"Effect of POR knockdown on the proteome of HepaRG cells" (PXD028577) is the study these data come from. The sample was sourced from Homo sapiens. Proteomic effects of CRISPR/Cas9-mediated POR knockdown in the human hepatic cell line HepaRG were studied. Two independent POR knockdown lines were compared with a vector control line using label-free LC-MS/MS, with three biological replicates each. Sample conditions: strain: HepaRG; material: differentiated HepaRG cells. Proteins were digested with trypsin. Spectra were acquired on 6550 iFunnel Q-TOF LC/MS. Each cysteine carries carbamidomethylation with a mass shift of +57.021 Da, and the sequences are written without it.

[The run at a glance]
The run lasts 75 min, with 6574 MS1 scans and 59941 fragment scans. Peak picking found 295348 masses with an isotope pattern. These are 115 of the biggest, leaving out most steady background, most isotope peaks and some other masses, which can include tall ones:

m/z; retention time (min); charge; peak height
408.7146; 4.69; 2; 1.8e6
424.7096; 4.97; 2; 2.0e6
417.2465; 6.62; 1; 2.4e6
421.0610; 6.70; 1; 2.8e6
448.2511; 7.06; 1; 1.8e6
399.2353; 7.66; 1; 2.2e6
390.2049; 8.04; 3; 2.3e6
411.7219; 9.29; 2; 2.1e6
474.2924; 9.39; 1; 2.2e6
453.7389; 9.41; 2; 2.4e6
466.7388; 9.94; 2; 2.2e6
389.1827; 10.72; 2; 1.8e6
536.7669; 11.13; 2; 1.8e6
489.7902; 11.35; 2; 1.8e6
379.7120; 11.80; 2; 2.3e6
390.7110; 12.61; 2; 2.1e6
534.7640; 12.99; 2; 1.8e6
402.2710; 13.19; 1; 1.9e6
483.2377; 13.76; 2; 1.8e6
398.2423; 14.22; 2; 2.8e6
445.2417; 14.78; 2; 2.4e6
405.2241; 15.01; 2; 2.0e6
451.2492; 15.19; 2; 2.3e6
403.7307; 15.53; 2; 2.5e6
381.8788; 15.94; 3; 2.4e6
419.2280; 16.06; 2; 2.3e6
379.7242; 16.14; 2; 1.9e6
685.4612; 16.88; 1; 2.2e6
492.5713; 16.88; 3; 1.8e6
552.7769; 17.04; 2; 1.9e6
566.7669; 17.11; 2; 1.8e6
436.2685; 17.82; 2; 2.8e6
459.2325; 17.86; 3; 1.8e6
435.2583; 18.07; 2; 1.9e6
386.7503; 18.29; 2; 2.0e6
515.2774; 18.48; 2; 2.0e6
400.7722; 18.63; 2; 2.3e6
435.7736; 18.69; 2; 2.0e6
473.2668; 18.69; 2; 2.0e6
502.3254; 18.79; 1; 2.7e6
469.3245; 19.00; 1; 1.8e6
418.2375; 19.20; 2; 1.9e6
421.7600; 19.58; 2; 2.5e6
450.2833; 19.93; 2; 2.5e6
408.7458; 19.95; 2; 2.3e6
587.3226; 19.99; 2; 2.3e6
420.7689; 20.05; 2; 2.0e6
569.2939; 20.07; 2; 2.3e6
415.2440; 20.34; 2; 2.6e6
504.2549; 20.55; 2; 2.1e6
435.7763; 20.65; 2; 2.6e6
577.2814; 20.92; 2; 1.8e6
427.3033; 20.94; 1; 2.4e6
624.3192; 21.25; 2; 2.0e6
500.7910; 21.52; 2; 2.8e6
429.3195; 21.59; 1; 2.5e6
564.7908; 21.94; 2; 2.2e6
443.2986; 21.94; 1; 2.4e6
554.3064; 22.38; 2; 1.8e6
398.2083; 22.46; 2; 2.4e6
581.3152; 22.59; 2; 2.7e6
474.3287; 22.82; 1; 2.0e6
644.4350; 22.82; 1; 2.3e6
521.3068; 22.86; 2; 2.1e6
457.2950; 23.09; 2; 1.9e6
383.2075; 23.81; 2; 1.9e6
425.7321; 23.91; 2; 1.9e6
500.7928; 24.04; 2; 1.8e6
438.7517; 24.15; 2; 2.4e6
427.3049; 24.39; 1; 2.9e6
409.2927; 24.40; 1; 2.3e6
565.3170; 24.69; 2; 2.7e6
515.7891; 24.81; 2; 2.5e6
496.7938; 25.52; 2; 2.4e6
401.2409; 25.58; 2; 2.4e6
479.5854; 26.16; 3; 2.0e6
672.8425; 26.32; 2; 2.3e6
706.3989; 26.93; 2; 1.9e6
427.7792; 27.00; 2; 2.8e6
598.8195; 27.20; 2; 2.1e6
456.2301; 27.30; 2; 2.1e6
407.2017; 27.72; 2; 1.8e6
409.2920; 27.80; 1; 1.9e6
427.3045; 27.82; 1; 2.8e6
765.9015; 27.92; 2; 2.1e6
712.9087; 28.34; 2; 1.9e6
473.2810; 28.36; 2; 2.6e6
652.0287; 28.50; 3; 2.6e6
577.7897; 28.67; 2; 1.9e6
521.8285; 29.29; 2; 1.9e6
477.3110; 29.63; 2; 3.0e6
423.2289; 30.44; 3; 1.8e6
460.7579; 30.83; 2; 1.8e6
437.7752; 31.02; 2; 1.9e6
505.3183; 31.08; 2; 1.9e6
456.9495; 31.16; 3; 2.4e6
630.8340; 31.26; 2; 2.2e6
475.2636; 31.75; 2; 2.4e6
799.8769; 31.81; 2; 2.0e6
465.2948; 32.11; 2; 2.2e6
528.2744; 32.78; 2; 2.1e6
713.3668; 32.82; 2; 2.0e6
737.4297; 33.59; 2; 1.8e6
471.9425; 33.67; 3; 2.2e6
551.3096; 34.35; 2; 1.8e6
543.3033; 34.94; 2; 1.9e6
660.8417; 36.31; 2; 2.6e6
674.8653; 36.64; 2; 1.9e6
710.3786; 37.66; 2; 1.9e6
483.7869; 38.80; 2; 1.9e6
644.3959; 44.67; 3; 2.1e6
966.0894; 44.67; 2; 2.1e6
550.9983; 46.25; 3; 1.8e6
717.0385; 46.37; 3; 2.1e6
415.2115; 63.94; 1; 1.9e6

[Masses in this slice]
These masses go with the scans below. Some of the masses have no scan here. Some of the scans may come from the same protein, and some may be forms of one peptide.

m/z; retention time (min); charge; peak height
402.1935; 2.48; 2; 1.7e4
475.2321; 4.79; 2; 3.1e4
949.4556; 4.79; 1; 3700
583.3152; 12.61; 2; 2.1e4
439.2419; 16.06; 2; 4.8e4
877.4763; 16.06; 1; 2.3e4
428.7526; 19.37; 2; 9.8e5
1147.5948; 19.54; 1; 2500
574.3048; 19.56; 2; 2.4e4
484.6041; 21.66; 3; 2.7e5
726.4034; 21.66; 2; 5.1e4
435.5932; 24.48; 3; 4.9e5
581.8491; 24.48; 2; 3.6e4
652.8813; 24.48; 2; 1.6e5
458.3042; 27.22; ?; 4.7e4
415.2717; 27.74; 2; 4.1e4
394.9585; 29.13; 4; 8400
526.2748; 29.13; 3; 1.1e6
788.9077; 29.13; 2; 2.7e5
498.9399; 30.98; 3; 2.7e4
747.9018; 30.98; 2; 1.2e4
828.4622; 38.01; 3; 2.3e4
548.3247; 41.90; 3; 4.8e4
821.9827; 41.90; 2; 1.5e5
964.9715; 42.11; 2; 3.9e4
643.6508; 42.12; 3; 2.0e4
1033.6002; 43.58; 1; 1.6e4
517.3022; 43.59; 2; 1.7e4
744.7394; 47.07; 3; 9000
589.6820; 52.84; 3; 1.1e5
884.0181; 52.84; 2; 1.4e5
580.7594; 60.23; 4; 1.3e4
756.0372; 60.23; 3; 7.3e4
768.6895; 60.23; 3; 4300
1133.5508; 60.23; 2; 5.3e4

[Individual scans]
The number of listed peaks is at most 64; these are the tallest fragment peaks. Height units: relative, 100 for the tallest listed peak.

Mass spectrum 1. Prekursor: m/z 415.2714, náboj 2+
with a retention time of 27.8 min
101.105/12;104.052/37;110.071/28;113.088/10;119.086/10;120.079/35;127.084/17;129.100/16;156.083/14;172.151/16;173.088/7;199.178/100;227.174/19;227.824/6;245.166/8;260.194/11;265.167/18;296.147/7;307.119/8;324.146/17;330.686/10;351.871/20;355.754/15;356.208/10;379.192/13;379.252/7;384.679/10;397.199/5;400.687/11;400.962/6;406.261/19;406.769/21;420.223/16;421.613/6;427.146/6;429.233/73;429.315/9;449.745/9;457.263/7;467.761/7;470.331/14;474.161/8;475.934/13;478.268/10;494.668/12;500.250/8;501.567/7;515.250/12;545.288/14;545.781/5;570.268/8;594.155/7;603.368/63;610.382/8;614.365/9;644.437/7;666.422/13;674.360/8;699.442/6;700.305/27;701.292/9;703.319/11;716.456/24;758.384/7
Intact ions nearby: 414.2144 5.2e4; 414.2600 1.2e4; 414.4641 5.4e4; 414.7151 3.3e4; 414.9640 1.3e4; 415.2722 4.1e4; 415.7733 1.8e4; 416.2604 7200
Peak labels: 260.194 (y2), 603.368 (y5), 716.456 (y6), 227.174 (b2), 699.442 (y6-NH3), 199.178 (a2), 406.261 (parent-H2O^2+), 457.263 (LTIE internal)
Ranked matches:
* ILTIEIK (75%)
* LLLETLK (15%)
The fragments do not clearly separate these candidates.
From: DnaJ homolog subfamily B member 4 (DNAJB4, Q9UDY4), if the peptide is right

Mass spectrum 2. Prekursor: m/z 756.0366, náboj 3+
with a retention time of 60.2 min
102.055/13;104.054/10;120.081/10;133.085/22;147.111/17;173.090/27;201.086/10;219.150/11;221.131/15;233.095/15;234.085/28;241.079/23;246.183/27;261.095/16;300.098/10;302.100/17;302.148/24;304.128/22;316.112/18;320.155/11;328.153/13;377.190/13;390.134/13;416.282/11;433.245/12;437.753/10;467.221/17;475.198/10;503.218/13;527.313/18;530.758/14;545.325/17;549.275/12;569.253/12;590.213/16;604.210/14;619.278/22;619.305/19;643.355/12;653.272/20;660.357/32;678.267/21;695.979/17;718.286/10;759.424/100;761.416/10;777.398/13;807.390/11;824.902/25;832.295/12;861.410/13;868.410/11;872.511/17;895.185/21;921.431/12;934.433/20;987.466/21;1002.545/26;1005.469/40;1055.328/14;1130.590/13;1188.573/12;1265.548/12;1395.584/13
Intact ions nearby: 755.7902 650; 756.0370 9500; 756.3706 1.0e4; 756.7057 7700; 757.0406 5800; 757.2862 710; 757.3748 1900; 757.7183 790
Peak labels: 147.111 (y1), 246.183 (y2), 416.282 (y4), 545.325 (y5), 660.357 (y6), 759.424 (y7), 872.511 (y8), 1130.590 (y10), 173.090 (b2), 320.155 (b3), 433.245 (b4), 619.305 (b6), 934.433 (b8), 1005.469 (b9), 1265.548 (b11), 527.313 (y5-H2O), 302.148 (b3-H2O), 987.466 (b9-H2O), 201.086 (EA internal), 302.100 (DEG internal), 390.134 (MEE internal), 503.218 (MEEL internal), 102.055 (imm(E)), 104.054 (imm(M)), 120.081 (imm(F))
Ranked matches:
* ATFLDAWEAMEELVDEGLVK (99%)
From: Aldo-keto reductase family 1 member B10 (AKR1B10, O60218)

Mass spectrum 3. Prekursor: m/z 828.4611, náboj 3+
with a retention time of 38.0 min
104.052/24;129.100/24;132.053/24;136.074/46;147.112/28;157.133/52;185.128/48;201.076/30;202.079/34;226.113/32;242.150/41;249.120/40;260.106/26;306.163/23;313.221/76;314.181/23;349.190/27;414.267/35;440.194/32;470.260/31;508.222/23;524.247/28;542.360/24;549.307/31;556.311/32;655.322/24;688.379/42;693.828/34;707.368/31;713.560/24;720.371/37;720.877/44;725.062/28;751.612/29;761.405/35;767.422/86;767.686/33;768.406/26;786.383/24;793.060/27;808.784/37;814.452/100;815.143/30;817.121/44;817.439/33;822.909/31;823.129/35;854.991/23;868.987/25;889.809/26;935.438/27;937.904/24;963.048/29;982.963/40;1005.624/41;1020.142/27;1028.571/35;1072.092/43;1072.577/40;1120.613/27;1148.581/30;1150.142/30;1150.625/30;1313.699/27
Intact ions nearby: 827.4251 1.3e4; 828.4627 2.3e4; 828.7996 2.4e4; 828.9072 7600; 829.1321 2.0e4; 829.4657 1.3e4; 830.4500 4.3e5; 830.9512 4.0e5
Peak labels: -
Ranked matches: not identified

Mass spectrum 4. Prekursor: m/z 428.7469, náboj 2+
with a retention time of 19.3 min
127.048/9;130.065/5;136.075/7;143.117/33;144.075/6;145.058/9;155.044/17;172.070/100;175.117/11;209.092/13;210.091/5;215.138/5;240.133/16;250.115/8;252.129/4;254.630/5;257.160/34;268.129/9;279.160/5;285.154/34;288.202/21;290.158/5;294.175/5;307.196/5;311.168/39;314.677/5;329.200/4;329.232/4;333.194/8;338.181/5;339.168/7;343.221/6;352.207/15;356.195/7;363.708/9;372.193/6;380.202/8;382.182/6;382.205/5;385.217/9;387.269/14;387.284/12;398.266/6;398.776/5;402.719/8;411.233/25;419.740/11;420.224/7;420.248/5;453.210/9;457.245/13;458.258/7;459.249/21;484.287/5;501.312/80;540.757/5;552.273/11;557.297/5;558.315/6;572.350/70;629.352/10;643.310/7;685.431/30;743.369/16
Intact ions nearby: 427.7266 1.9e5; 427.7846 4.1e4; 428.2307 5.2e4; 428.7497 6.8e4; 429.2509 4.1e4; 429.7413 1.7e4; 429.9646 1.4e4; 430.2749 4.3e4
Peak labels: 459.249 (y4), 572.350 (y5), 685.431 (y6), 343.221 (y6^2+), 172.070 (b2), 285.154 (b3), 155.044 (b2-NH3), 268.129 (b3-NH3), 144.075 (a2), 257.160 (a3), 419.740 (parent-H2O^2+)
Ranked matches:
* NGLIPQSK (80%)
From: Isoform 2 of Ras-responsive element-binding protein 1 (RREB1, Q92766-2) (or a close relative), if the peptide is right

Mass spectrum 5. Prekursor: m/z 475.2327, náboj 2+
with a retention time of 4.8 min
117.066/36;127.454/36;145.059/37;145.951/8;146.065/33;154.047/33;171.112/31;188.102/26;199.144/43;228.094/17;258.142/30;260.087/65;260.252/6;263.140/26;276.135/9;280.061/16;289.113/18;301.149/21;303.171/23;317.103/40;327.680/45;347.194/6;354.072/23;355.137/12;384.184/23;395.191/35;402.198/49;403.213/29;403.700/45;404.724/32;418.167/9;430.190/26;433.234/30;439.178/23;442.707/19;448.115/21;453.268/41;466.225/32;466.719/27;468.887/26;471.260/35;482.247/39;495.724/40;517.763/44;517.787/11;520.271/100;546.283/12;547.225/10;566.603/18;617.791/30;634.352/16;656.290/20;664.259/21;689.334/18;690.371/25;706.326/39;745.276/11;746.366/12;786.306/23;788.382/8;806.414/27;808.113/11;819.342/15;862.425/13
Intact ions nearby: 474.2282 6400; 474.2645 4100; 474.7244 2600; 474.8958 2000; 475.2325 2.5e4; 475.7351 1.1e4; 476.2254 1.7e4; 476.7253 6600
Peak labels: 433.234 (y4), 520.271 (y5), 690.371 (y7), 403.213 (y8^2+), 862.425 (y9), 145.059 (b2), 260.087 (b3), 317.103 (b4), 430.190 (b5), 258.142 (y2-NH3), 788.382 (y8-NH3), 786.306 (b9-NH3), 117.066 (a2), 289.113 (a4), 402.198 (a5), 466.225 (parent-H2O^2+), 466.719 (parent-NH3^2+)
Ranked matches:
* SGDGLSGTQK (99%)
From: APOBEC1 complementation factor (A1CF, Q9NQ94)

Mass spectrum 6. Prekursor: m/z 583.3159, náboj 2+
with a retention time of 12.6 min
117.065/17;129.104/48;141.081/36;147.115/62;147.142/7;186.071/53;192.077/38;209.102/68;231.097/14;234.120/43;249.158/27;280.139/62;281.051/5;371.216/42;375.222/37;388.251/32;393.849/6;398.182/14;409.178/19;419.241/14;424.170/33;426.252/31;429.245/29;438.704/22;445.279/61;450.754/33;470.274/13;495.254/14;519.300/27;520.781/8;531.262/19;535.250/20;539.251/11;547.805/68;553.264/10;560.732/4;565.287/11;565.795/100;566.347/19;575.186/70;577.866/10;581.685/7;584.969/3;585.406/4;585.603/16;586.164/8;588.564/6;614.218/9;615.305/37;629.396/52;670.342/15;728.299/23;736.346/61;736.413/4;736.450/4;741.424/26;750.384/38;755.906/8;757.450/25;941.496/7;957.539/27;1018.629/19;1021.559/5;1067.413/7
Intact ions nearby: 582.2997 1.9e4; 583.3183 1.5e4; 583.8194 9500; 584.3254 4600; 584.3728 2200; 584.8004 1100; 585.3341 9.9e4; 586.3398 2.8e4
Peak labels: 147.115 (y1), 388.251 (y3), 445.279 (y4), 629.396 (y6), 757.450 (y7), 957.539 (y9), 547.805 (y10^2+), 209.102 (b2), 280.139 (b3), 409.178 (b4), 470.274 (y9-H2O^2+)
Ranked matches:
* AHAEQAIGQLK (90%)
From: Bile acid-CoA:amino acid N-acyltransferase (BAAT, Q14032)

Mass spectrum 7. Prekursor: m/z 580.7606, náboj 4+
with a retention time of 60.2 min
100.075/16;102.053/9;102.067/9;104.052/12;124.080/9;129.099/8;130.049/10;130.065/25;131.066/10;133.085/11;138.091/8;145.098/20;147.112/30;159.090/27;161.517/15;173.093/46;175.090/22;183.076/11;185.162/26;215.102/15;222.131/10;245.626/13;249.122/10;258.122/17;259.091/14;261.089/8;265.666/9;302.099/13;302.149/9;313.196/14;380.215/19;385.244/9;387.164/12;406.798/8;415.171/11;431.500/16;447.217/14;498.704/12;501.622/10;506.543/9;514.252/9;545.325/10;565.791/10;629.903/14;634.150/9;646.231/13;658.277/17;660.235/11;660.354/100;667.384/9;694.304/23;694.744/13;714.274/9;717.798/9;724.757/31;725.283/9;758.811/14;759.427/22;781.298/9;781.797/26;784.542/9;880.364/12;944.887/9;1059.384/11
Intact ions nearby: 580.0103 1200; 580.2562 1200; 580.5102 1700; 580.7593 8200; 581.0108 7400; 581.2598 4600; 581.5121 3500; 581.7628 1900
Peak labels: 147.112 (y1), 545.325 (y5), 660.354 (y6), 759.427 (y7), 380.215 (y7^2+), 565.791 (y10^2+), 173.093 (b2), 302.149 (b3-H2O), 145.098 (a2), 302.099 (DEG internal), 104.052 (imm(M)), 159.090 (imm(W))
Ranked matches:
* ATFLDAWEAM[Oxidation]EELVDEGLVK with a calcium ion in place of two protons (+37.947 Da) (unlocalised) (35%)
From: Aldo-keto reductase family 1 member B10 (AKR1B10, O60218), if the peptide is right

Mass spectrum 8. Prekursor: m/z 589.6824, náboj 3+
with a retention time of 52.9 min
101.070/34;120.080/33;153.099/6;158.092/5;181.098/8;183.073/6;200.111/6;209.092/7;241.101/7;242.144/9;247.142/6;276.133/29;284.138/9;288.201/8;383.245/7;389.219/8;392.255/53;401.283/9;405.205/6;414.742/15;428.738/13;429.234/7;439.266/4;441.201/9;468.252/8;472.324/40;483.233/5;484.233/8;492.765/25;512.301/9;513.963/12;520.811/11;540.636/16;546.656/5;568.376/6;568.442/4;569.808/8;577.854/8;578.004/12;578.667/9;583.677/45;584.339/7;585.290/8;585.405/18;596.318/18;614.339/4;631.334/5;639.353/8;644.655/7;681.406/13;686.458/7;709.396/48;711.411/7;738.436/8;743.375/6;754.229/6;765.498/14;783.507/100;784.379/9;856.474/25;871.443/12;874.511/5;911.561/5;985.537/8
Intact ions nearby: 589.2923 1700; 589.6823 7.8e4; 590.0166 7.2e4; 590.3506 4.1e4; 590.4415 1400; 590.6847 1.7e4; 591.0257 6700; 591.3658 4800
Peak labels: 288.201 (y2), 401.283 (y3), 472.324 (y4), 585.405 (y5), 686.458 (y6), 783.507 (y7), 392.255 (y7^2+), 911.561 (y8), 468.252 (b4), 596.318 (b5), 709.396 (b6), 856.474 (b7), 158.092 (y1-NH3), 568.376 (y5-NH3), 765.498 (y7-H2O), 383.245 (y7-H2O^2+), 520.811 (y9-H2O^2+), 577.854 (y10-NH3^2+), 681.406 (a6), 583.677 (parent-H2O^3+), 276.133 (FQ internal), 284.138 (PW internal), 389.219 (QLF internal), 483.233 (PWAQ internal), 101.070 (imm(Q)), 120.080 (imm(F))
Ranked matches:
* LPWAQLFQPTIALLR (99%)
From: Glutathione hydrolase 5 proenzyme (GGT5, P36269)

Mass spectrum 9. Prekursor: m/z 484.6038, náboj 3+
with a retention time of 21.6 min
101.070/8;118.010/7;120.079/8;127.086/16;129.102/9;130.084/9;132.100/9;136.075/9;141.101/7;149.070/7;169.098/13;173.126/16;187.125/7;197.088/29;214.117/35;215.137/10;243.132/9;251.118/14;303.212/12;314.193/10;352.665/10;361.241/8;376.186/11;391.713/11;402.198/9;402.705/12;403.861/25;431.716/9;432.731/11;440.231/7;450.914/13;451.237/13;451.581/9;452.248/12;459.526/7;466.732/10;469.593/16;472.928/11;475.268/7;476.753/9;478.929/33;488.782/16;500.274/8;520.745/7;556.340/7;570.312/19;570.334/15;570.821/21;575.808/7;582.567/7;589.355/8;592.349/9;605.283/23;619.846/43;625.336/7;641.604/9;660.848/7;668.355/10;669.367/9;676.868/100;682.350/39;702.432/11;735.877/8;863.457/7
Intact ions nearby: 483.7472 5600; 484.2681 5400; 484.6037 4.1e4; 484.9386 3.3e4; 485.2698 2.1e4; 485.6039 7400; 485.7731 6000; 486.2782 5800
Peak labels: 361.241 (y3), 589.355 (y5), 702.432 (y6), 488.782 (y8^2+), 570.312 (y9^2+), 619.846 (y10^2+), 676.868 (y11^2+), 451.581 (y11^3+), 214.117 (b2), 863.457 (b7), 129.102 (y1-H2O), 130.084 (y1-NH3), 668.355 (y11-NH3^2+), 197.088 (b2-NH3), 478.929 (parent-NH3^3+), 136.075 (imm(Y))
Ranked matches:
* VNVYHHLVETLK (99%)
From: Glutathione hydrolase 5 proenzyme (GGT5, P36269)

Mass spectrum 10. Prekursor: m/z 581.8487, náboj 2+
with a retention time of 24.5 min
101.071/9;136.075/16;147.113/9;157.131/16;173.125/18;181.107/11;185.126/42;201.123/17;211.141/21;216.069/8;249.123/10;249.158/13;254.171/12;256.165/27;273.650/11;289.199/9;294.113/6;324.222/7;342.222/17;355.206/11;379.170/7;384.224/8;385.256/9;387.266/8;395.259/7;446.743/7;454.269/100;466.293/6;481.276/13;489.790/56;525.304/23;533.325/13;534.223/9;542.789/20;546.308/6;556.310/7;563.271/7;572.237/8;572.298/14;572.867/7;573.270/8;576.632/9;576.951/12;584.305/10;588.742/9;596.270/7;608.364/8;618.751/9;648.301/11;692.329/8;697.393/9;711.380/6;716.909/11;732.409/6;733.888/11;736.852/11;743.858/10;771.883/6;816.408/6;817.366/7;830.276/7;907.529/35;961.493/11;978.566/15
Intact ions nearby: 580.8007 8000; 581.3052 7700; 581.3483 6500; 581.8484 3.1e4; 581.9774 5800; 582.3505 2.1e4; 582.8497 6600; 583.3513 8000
Peak labels: 147.113 (y1), 584.305 (y5), 697.393 (y6), 907.529 (y8), 454.269 (y8^2+), 978.566 (y9), 489.790 (y9^2+), 525.304 (y10^2+), 185.126 (b2), 256.165 (b3), 466.293 (b5), 481.276 (y9-NH3^2+), 157.131 (a2), 211.141 (PI internal)
Ranked matches:
* IAAPILHVNSK (99%)
From: Glutathione hydrolase 5 proenzyme (GGT5, P36269)

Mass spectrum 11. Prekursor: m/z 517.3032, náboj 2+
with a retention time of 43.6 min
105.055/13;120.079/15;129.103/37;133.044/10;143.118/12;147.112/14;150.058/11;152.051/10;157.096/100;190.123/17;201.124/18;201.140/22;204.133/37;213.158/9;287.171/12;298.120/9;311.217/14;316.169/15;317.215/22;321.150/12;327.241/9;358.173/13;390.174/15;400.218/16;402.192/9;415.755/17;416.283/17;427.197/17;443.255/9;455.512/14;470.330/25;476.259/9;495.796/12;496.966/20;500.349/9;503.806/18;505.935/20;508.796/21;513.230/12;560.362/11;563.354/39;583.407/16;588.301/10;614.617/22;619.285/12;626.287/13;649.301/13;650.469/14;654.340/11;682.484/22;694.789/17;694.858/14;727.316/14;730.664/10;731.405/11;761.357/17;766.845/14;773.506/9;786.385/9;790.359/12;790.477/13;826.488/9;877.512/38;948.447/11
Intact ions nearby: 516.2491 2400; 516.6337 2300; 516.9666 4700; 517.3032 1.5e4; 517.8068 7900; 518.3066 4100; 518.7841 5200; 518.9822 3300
Peak labels: 147.112 (y1), 204.133 (y2), 317.215 (y3), 416.283 (y4), 563.354 (y5), 790.477 (y7), 877.512 (y8), 157.096 (b1), 358.173 (b3), 129.103 (a1), 508.796 (parent-NH3^2+), 120.079 (imm(F))
Ranked matches:
* [Carbamyl]-LSNIFVIGK (90%)
From: Small ribosomal subunit protein eS4, X isoform (RPS4X, P62701)

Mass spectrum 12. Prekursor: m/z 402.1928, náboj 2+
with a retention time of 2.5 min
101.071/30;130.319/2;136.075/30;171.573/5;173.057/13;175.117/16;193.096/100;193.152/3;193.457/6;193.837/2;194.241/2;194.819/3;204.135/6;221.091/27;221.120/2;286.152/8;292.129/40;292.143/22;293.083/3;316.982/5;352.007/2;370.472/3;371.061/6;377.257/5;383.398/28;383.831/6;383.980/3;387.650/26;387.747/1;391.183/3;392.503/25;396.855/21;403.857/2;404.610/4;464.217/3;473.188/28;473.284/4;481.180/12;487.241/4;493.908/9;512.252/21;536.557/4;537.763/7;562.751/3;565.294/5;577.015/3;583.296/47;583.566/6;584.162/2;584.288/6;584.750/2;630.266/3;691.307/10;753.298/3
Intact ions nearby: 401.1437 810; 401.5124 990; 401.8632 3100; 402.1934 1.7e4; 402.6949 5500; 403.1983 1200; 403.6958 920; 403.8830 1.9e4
Peak labels: 175.117 (y1), 512.252 (y4), 583.296 (y5), 292.143 (y5^2+), 221.091 (b2), 292.129 (b3), 565.294 (y5-H2O), 193.096 (a2), 136.075 (imm(Y))
Ranked matches:
* GYAEAHR (80%)
From: Glutathione hydrolase 5 proenzyme (GGT5, P36269), if the peptide is right

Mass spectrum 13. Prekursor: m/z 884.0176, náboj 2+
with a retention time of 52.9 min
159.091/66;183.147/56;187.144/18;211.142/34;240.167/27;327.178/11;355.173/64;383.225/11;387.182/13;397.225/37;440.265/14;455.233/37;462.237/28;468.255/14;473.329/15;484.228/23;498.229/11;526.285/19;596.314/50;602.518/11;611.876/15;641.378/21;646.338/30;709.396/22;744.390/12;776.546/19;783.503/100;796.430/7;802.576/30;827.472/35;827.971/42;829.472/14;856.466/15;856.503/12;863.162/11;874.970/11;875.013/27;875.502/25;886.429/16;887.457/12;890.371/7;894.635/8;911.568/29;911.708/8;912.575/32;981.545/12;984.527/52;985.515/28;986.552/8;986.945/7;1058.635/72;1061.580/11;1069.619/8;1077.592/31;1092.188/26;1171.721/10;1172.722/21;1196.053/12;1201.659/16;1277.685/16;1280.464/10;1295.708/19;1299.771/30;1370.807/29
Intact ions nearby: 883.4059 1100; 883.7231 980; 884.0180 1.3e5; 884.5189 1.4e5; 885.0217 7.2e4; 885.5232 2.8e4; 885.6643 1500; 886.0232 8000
Same neutral mass as scan 8, at another charge and at about the same time. Shared peaks include scan 8's b4, b5, b6, b7, y7 and y8.
Peak labels: 783.503 (y7), 911.568 (y8), 1058.635 (y9), 1171.721 (y10), 1299.771 (y11), 1370.807 (y12), 827.472 (y14^2+), 211.142 (b2), 397.225 (b3), 468.255 (b4), 596.314 (b5), 709.396 (b6), 856.466 (b7), 984.527 (b8), 1295.708 (b11), 641.378 (y11-H2O^2+), 1277.685 (b11-H2O), 183.147 (a2), 440.265 (a4), 875.013 (parent-H2O^2+), 875.502 (parent-NH3^2+), 355.173 (PWA internal), 383.225 (PTIA internal), 159.091 (imm(W)), 827.971 (y14^2+ M+1), 912.575 (y8 M+1)
Ranked matches:
* LPWAQLFQPTIALLR (99%)
From: Glutathione hydrolase 5 proenzyme (GGT5, P36269)

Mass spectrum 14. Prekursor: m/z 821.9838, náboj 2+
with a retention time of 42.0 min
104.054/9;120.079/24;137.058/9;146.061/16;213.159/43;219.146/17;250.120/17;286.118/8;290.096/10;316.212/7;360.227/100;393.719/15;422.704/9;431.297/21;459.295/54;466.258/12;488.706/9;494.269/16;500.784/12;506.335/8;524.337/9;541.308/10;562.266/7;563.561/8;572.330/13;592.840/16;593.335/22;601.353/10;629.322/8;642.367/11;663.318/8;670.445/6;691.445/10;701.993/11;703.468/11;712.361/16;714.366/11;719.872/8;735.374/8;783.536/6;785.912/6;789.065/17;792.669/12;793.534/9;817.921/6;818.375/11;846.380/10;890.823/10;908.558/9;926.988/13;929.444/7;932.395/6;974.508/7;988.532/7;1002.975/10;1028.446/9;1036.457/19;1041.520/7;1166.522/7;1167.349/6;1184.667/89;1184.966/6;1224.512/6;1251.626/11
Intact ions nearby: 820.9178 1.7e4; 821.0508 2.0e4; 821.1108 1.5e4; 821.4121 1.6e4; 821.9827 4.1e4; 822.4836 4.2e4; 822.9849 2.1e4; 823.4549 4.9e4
Peak labels: 670.445 (y6), 783.536 (y7), 1184.667 (y11), 592.840 (y11^2+), 642.367 (y12^2+), 213.159 (b2), 360.227 (b3), 459.295 (b4), 431.297 (a4), 120.079 (imm(F))
Ranked matches:
* IVFVPGCSIPLTIVK (90%)
From: Arginine--tRNA ligase, cytoplasmic (RARS1, P54136)

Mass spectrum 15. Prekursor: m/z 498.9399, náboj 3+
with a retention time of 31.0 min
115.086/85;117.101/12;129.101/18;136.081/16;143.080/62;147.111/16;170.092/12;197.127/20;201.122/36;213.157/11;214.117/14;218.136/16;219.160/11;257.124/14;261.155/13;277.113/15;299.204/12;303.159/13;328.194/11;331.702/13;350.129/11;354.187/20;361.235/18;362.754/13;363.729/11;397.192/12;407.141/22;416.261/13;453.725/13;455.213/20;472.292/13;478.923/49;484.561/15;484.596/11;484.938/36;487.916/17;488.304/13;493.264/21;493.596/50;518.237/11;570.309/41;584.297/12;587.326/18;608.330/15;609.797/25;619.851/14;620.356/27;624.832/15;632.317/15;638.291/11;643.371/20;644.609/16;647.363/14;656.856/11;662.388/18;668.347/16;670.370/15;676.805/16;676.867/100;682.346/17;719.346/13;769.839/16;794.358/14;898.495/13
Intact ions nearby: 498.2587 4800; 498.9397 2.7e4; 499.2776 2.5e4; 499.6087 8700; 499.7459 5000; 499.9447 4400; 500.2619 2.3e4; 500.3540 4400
Compared with scan 9, this peptide measures about 43.01 Da heavier. The peaks in common include that scan's y3, y9^2+, y10^2+ and y11^2+. Shifted by that mass: scan 9's b2 to 257.124.
Peak labels: 147.111 (y1), 361.235 (y3), 570.309 (y9^2+), 619.851 (y10^2+), 676.867 (y11^2+), 143.080 (b1), 257.124 (b2), 397.192 (b6^2+), 453.725 (b7^2+), 129.101 (y1-H2O), 668.347 (y11-NH3^2+), 638.291 (b5-H2O), 609.797 (b10-NH3^2+), 115.086 (a1), 328.194 (a3), 493.264 (parent-NH3^3+)
Ranked matches:
* [Carbamyl]-VNVYHHLVETLK (85%)
From: Glutathione hydrolase 5 proenzyme (GGT5, P36269)

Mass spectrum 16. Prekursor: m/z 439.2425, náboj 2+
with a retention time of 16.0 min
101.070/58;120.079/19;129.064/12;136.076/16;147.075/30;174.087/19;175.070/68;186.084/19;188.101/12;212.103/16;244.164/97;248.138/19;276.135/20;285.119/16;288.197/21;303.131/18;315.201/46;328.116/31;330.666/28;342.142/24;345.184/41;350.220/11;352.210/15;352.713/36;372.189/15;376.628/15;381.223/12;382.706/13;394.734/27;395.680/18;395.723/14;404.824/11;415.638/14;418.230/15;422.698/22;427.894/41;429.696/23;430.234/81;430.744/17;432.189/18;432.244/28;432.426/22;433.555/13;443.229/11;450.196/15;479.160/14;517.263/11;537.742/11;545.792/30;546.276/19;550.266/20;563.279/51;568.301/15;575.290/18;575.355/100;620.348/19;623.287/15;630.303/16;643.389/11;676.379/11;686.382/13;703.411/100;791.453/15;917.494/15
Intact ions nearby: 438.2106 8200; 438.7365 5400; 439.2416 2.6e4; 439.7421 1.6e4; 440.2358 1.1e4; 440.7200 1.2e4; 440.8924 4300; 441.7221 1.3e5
Peak labels: 244.164 (y2), 315.201 (y3), 575.355 (y5), 703.411 (y6), 352.210 (y6^2+), 395.723 (y7^2+), 175.070 (b2), 303.131 (b3), 450.196 (b4), 563.279 (b5), 686.382 (y6-NH3), 285.119 (b3-H2O), 432.189 (b4-H2O), 147.075 (a2), 430.234 (parent-H2O^2+), 248.138 (QF-CO internal), 276.135 (QF internal), 101.070 (imm(Q)), 120.079 (imm(F))
Ranked matches:
* SSQFLAPK (99%)
From: START domain-containing protein 10 (STARD10, Q9Y365)

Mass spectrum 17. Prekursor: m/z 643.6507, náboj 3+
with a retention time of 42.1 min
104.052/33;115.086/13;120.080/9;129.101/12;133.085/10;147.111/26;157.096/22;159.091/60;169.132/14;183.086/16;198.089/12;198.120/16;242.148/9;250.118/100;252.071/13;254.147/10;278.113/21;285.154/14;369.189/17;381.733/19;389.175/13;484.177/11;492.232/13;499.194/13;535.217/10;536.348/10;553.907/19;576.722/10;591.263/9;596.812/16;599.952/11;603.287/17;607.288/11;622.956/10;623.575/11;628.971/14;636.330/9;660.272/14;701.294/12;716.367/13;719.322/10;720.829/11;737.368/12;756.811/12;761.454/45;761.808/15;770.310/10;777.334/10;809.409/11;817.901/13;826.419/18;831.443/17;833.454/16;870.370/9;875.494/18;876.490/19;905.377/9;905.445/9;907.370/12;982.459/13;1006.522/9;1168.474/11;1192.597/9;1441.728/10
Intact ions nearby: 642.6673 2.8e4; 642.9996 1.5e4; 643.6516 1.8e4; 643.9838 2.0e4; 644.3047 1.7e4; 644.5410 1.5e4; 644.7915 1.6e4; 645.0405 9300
Peak labels: 147.111 (y1), 536.348 (y4), 761.454 (y6), 875.494 (y7), 1006.522 (y8), 1192.597 (y9), 596.812 (y9^2+), 826.419 (y13^2+), 278.113 (b2), 1168.474 (b9), 129.101 (y1-H2O), 817.901 (y13-NH3^2+), 719.322 (b6-H2O), 905.377 (b7-H2O), 250.118 (a2), 777.334 (PNTFWM internal), 104.052 (imm(M)), 120.080 (imm(F)), 159.091 (imm(W)), 876.490 (y7 M+1)
Ranked matches:
* NYPNTFWMNPQYLIK (99%)
From: Calpain-2 catalytic subunit (CAPN2, P17655)

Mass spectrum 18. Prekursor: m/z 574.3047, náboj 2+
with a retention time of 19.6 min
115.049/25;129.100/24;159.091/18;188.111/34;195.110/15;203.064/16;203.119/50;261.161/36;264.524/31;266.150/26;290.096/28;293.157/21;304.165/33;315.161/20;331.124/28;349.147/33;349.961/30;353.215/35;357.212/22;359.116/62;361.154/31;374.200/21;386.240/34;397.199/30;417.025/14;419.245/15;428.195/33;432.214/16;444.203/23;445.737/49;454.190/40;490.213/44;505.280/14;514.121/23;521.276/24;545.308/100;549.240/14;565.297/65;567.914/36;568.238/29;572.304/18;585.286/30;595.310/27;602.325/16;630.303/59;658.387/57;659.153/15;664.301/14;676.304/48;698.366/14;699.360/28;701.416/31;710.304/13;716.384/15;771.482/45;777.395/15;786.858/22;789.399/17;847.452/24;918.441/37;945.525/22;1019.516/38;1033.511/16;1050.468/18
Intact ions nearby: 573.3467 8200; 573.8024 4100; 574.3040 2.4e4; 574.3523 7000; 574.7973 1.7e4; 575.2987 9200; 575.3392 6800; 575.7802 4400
Peak labels: 304.165 (y2), 432.214 (y3), 545.308 (y4), 658.387 (y5), 771.482 (y6), 386.240 (y6^2+), 945.525 (y8), 203.064 (b2), 290.096 (b3), 490.213 (b5), 716.384 (b7), 359.116 (b4-H2O), 585.286 (b6-H2O), 698.366 (b7-H2O), 565.297 (parent-H2O^2+)
Ranked matches:
* SDSSIILQER (90%)
From: Microsomal triglyceride transfer protein large subunit (MTTP, P55157)

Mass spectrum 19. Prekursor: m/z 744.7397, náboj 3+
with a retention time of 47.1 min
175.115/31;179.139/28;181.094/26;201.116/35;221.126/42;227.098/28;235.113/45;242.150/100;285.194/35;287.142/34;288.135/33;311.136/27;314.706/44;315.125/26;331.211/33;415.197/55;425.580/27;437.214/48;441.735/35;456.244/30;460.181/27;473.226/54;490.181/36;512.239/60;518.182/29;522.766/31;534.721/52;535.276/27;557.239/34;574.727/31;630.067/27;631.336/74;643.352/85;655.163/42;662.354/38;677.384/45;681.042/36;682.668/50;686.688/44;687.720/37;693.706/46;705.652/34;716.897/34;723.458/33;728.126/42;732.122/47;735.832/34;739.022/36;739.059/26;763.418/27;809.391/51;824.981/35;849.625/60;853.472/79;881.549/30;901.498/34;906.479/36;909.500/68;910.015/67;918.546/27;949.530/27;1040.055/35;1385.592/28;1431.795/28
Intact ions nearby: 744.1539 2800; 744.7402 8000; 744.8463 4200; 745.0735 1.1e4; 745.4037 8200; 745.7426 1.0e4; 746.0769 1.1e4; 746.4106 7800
Peak labels: 1431.795 (y13), 909.500 (y17^2+), 287.142 (b2), 415.197 (b3), 739.059 (parent-NH3^3+)
Ranked matches:
* [Acetyl]-MIQLTATPVSALVDEPVHIR (60%)
From: Bile acid-CoA:amino acid N-acyltransferase (BAAT, Q14032), if the peptide is right

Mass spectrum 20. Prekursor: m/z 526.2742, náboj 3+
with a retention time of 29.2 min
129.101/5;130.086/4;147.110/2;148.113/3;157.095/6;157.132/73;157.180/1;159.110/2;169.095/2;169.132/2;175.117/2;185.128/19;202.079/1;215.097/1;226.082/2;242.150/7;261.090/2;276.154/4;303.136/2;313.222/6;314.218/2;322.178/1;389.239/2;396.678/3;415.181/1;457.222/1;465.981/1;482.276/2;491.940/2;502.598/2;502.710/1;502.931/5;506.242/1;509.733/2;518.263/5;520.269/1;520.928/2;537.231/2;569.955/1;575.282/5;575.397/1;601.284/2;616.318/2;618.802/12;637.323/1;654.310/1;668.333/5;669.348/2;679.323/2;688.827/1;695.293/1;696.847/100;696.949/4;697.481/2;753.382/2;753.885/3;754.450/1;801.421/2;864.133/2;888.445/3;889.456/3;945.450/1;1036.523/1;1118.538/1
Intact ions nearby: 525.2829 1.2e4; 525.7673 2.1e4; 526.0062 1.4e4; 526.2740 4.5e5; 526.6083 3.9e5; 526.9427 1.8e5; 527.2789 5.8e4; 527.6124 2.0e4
Peak labels: 147.110 (y1), 276.154 (y2), 389.239 (y3), 801.421 (y6), 888.445 (y7), 518.263 (y8^2+), 575.282 (y9^2+), 618.802 (y10^2+), 668.333 (y11^2+), 696.847 (y12^2+), 753.382 (y13^2+), 185.128 (b2), 242.150 (b3), 457.222 (b9^2+), 129.101 (y1-H2O), 130.086 (y1-NH3), 157.132 (a2), 520.269 (parent-H2O^3+), 157.095 (GV internal), 202.079 (SN internal)
Ranked matches:
* ALGVSNFSHFQIEK (99%)
From: Aldo-keto reductase family 1 member B10 (AKR1B10, O60218)

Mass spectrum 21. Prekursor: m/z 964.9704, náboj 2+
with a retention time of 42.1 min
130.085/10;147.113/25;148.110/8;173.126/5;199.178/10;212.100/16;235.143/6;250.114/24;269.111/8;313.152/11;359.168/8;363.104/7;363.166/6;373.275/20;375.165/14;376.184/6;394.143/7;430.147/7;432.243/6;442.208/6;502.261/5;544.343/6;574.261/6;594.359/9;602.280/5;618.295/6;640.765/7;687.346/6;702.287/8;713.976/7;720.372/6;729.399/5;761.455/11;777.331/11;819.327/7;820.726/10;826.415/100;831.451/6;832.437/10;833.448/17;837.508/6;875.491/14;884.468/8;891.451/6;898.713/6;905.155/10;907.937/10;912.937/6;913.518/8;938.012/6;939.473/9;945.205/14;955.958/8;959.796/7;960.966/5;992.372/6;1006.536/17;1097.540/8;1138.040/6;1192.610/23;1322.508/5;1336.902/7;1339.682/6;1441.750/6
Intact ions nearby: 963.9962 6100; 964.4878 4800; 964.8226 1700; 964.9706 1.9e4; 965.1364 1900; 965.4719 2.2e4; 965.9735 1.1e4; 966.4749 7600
Same neutral mass as scan 17, at another charge and at about the same time. The peaks in common include scan 17's y1, y6, y7, y8, y9 and y13^2+.
Peak labels: 147.113 (y1), 373.275 (y3), 761.455 (y6), 875.491 (y7), 1006.536 (y8), 1192.610 (y9), 1339.682 (y10), 826.415 (y13^2+), 907.937 (y14^2+), 375.165 (b3), 130.085 (y1-NH3), 250.114 (a2), 955.958 (parent-H2O^2+), 212.100 (PN internal), 313.152 (PNT internal), 363.166 (NTF internal), 502.261 (PQYL internal), 777.331 (PNTFWM internal)
Ranked matches:
* NYPNTFWMNPQYLIK (99%)
From: Calpain-2 catalytic subunit (CAPN2, P17655)

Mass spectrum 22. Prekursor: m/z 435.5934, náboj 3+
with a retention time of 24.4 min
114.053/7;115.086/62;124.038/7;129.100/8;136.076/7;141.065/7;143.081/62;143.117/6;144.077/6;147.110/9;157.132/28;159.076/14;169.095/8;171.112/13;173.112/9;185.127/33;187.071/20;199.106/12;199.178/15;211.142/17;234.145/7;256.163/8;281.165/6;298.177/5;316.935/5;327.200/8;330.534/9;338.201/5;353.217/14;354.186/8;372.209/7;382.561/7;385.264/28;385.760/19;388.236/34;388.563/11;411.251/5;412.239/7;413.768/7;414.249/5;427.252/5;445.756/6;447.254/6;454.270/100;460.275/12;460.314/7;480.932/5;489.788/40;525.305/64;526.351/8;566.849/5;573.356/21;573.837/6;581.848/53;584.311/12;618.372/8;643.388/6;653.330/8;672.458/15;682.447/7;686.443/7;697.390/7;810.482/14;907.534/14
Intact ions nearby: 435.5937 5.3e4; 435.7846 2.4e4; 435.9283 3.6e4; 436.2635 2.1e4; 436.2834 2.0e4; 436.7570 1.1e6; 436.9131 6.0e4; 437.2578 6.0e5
Compared with scan 10, the neutral mass is about 142.08 Da heavier. The two peak together, so the shorter may have broken off the longer in the ion source. The peaks in common include that scan's y1, y5, y6, y8, y8^2+, y9^2+ and y10^2+. Shifted by that mass: scan 10's b2 to 327.200 (b4 here).
Peak labels: 147.110 (y1), 234.145 (y2), 447.254 (y4), 584.311 (y5), 697.390 (y6), 810.482 (y7), 907.534 (y8), 454.270 (y8^2+), 489.788 (y9^2+), 525.305 (y10^2+), 581.848 (y11^2+), 388.236 (y11^3+), 143.081 (b2), 256.163 (b3), 327.200 (b4), 129.100 (y1-H2O), 445.756 (y8-NH3^2+), 115.086 (a2), 157.132 (AI-CO internal), 169.095 (AP internal), 185.127 (AI internal), 211.142 (PI internal), 353.217 (IAAP internal)
Ranked matches:
* AAIAAPILHVNSK (99%)
From: Glutathione hydrolase 5 proenzyme (GGT5, P36269)

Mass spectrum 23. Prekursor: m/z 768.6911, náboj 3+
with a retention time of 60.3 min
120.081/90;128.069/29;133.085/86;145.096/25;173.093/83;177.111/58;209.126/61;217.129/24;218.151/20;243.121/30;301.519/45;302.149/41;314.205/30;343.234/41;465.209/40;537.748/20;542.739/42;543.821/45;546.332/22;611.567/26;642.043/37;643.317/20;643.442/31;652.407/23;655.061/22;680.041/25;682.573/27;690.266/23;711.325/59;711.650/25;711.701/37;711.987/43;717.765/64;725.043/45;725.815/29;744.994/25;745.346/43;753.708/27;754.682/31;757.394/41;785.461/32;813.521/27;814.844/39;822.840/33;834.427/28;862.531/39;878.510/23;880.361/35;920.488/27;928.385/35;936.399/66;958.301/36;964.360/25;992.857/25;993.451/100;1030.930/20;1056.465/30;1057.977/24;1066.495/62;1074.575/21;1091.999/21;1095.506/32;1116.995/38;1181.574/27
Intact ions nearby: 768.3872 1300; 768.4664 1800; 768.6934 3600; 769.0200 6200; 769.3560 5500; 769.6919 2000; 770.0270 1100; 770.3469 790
Peak labels: -
Ranked matches: none found

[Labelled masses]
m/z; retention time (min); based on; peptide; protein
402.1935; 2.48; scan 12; GYAEAHR (uncertain); GGT5, if the peptide is right
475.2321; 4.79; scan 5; SGDGLSGTQK; A1CF
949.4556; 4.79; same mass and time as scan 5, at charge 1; SGDGLSGTQK; A1CF
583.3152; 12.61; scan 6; AHAEQAIGQLK; BAAT
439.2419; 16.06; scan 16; SSQFLAPK; STARD10
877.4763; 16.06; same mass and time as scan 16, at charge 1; SSQFLAPK; STARD10
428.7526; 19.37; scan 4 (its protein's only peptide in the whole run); NGLIPQSK (uncertain); RREB1 (or a close relative), if the peptide is right (rests on one peptide)
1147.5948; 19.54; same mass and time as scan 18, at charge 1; SDSSIILQER; MTTP
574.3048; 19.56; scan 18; SDSSIILQER; MTTP
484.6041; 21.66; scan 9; VNVYHHLVETLK; GGT5
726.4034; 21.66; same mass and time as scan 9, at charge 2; VNVYHHLVETLK; GGT5
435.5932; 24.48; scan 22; AAIAAPILHVNSK; GGT5
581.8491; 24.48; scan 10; IAAPILHVNSK; GGT5
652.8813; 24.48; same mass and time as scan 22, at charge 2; AAIAAPILHVNSK; GGT5
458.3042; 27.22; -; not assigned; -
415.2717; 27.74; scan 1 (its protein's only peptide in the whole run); ILTIEIK (uncertain); DNAJB4, if the peptide is right (rests on one peptide)
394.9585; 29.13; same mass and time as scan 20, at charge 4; ALGVSNFSHFQIEK; AKR1B10
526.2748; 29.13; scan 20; ALGVSNFSHFQIEK; AKR1B10
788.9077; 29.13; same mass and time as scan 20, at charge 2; ALGVSNFSHFQIEK; AKR1B10
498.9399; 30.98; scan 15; [Carbamyl]-VNVYHHLVETLK; GGT5
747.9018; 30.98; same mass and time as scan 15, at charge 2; [Carbamyl]-VNVYHHLVETLK; GGT5
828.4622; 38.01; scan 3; not assigned; -
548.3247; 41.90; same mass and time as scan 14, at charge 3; IVFVPGCSIPLTIVK; RARS1
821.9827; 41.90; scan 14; IVFVPGCSIPLTIVK; RARS1
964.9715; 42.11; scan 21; NYPNTFWMNPQYLIK; CAPN2
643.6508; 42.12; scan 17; NYPNTFWMNPQYLIK; CAPN2
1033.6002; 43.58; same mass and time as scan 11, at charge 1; [Carbamyl]-LSNIFVIGK; RPS4X
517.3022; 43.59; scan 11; [Carbamyl]-LSNIFVIGK; RPS4X
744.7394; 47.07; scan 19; [Acetyl]-MIQLTATPVSALVDEPVHIR (uncertain); BAAT, if the peptide is right
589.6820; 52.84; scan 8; LPWAQLFQPTIALLR; GGT5
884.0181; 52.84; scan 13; LPWAQLFQPTIALLR; GGT5
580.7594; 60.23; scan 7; ATFLDAWEAM[Oxidation]EELVDEGLVK + a calcium ion in place of two protons (+37.947 Da) (site open) (only a guess); AKR1B10, if the peptide is right
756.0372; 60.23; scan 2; ATFLDAWEAMEELVDEGLVK; AKR1B10
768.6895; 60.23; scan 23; not assigned; -
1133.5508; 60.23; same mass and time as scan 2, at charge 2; ATFLDAWEAMEELVDEGLVK; AKR1B10

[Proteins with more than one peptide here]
- Scans 2 and 20: 2 peptides of Aldo-keto reductase family 1 member B10 (AKR1B10, O60218). These scans cover residues 136-169 of its 316 residues. Scan 7 may belong here too.
- Scans 8, 9, 10, 13, 15 and 22: 4 peptides of Glutathione hydrolase 5 proenzyme (GGT5, P36269). These scans cover residues 157-171, 316-327 and 515-527 of its 586 residues. Scan 12 may belong here too.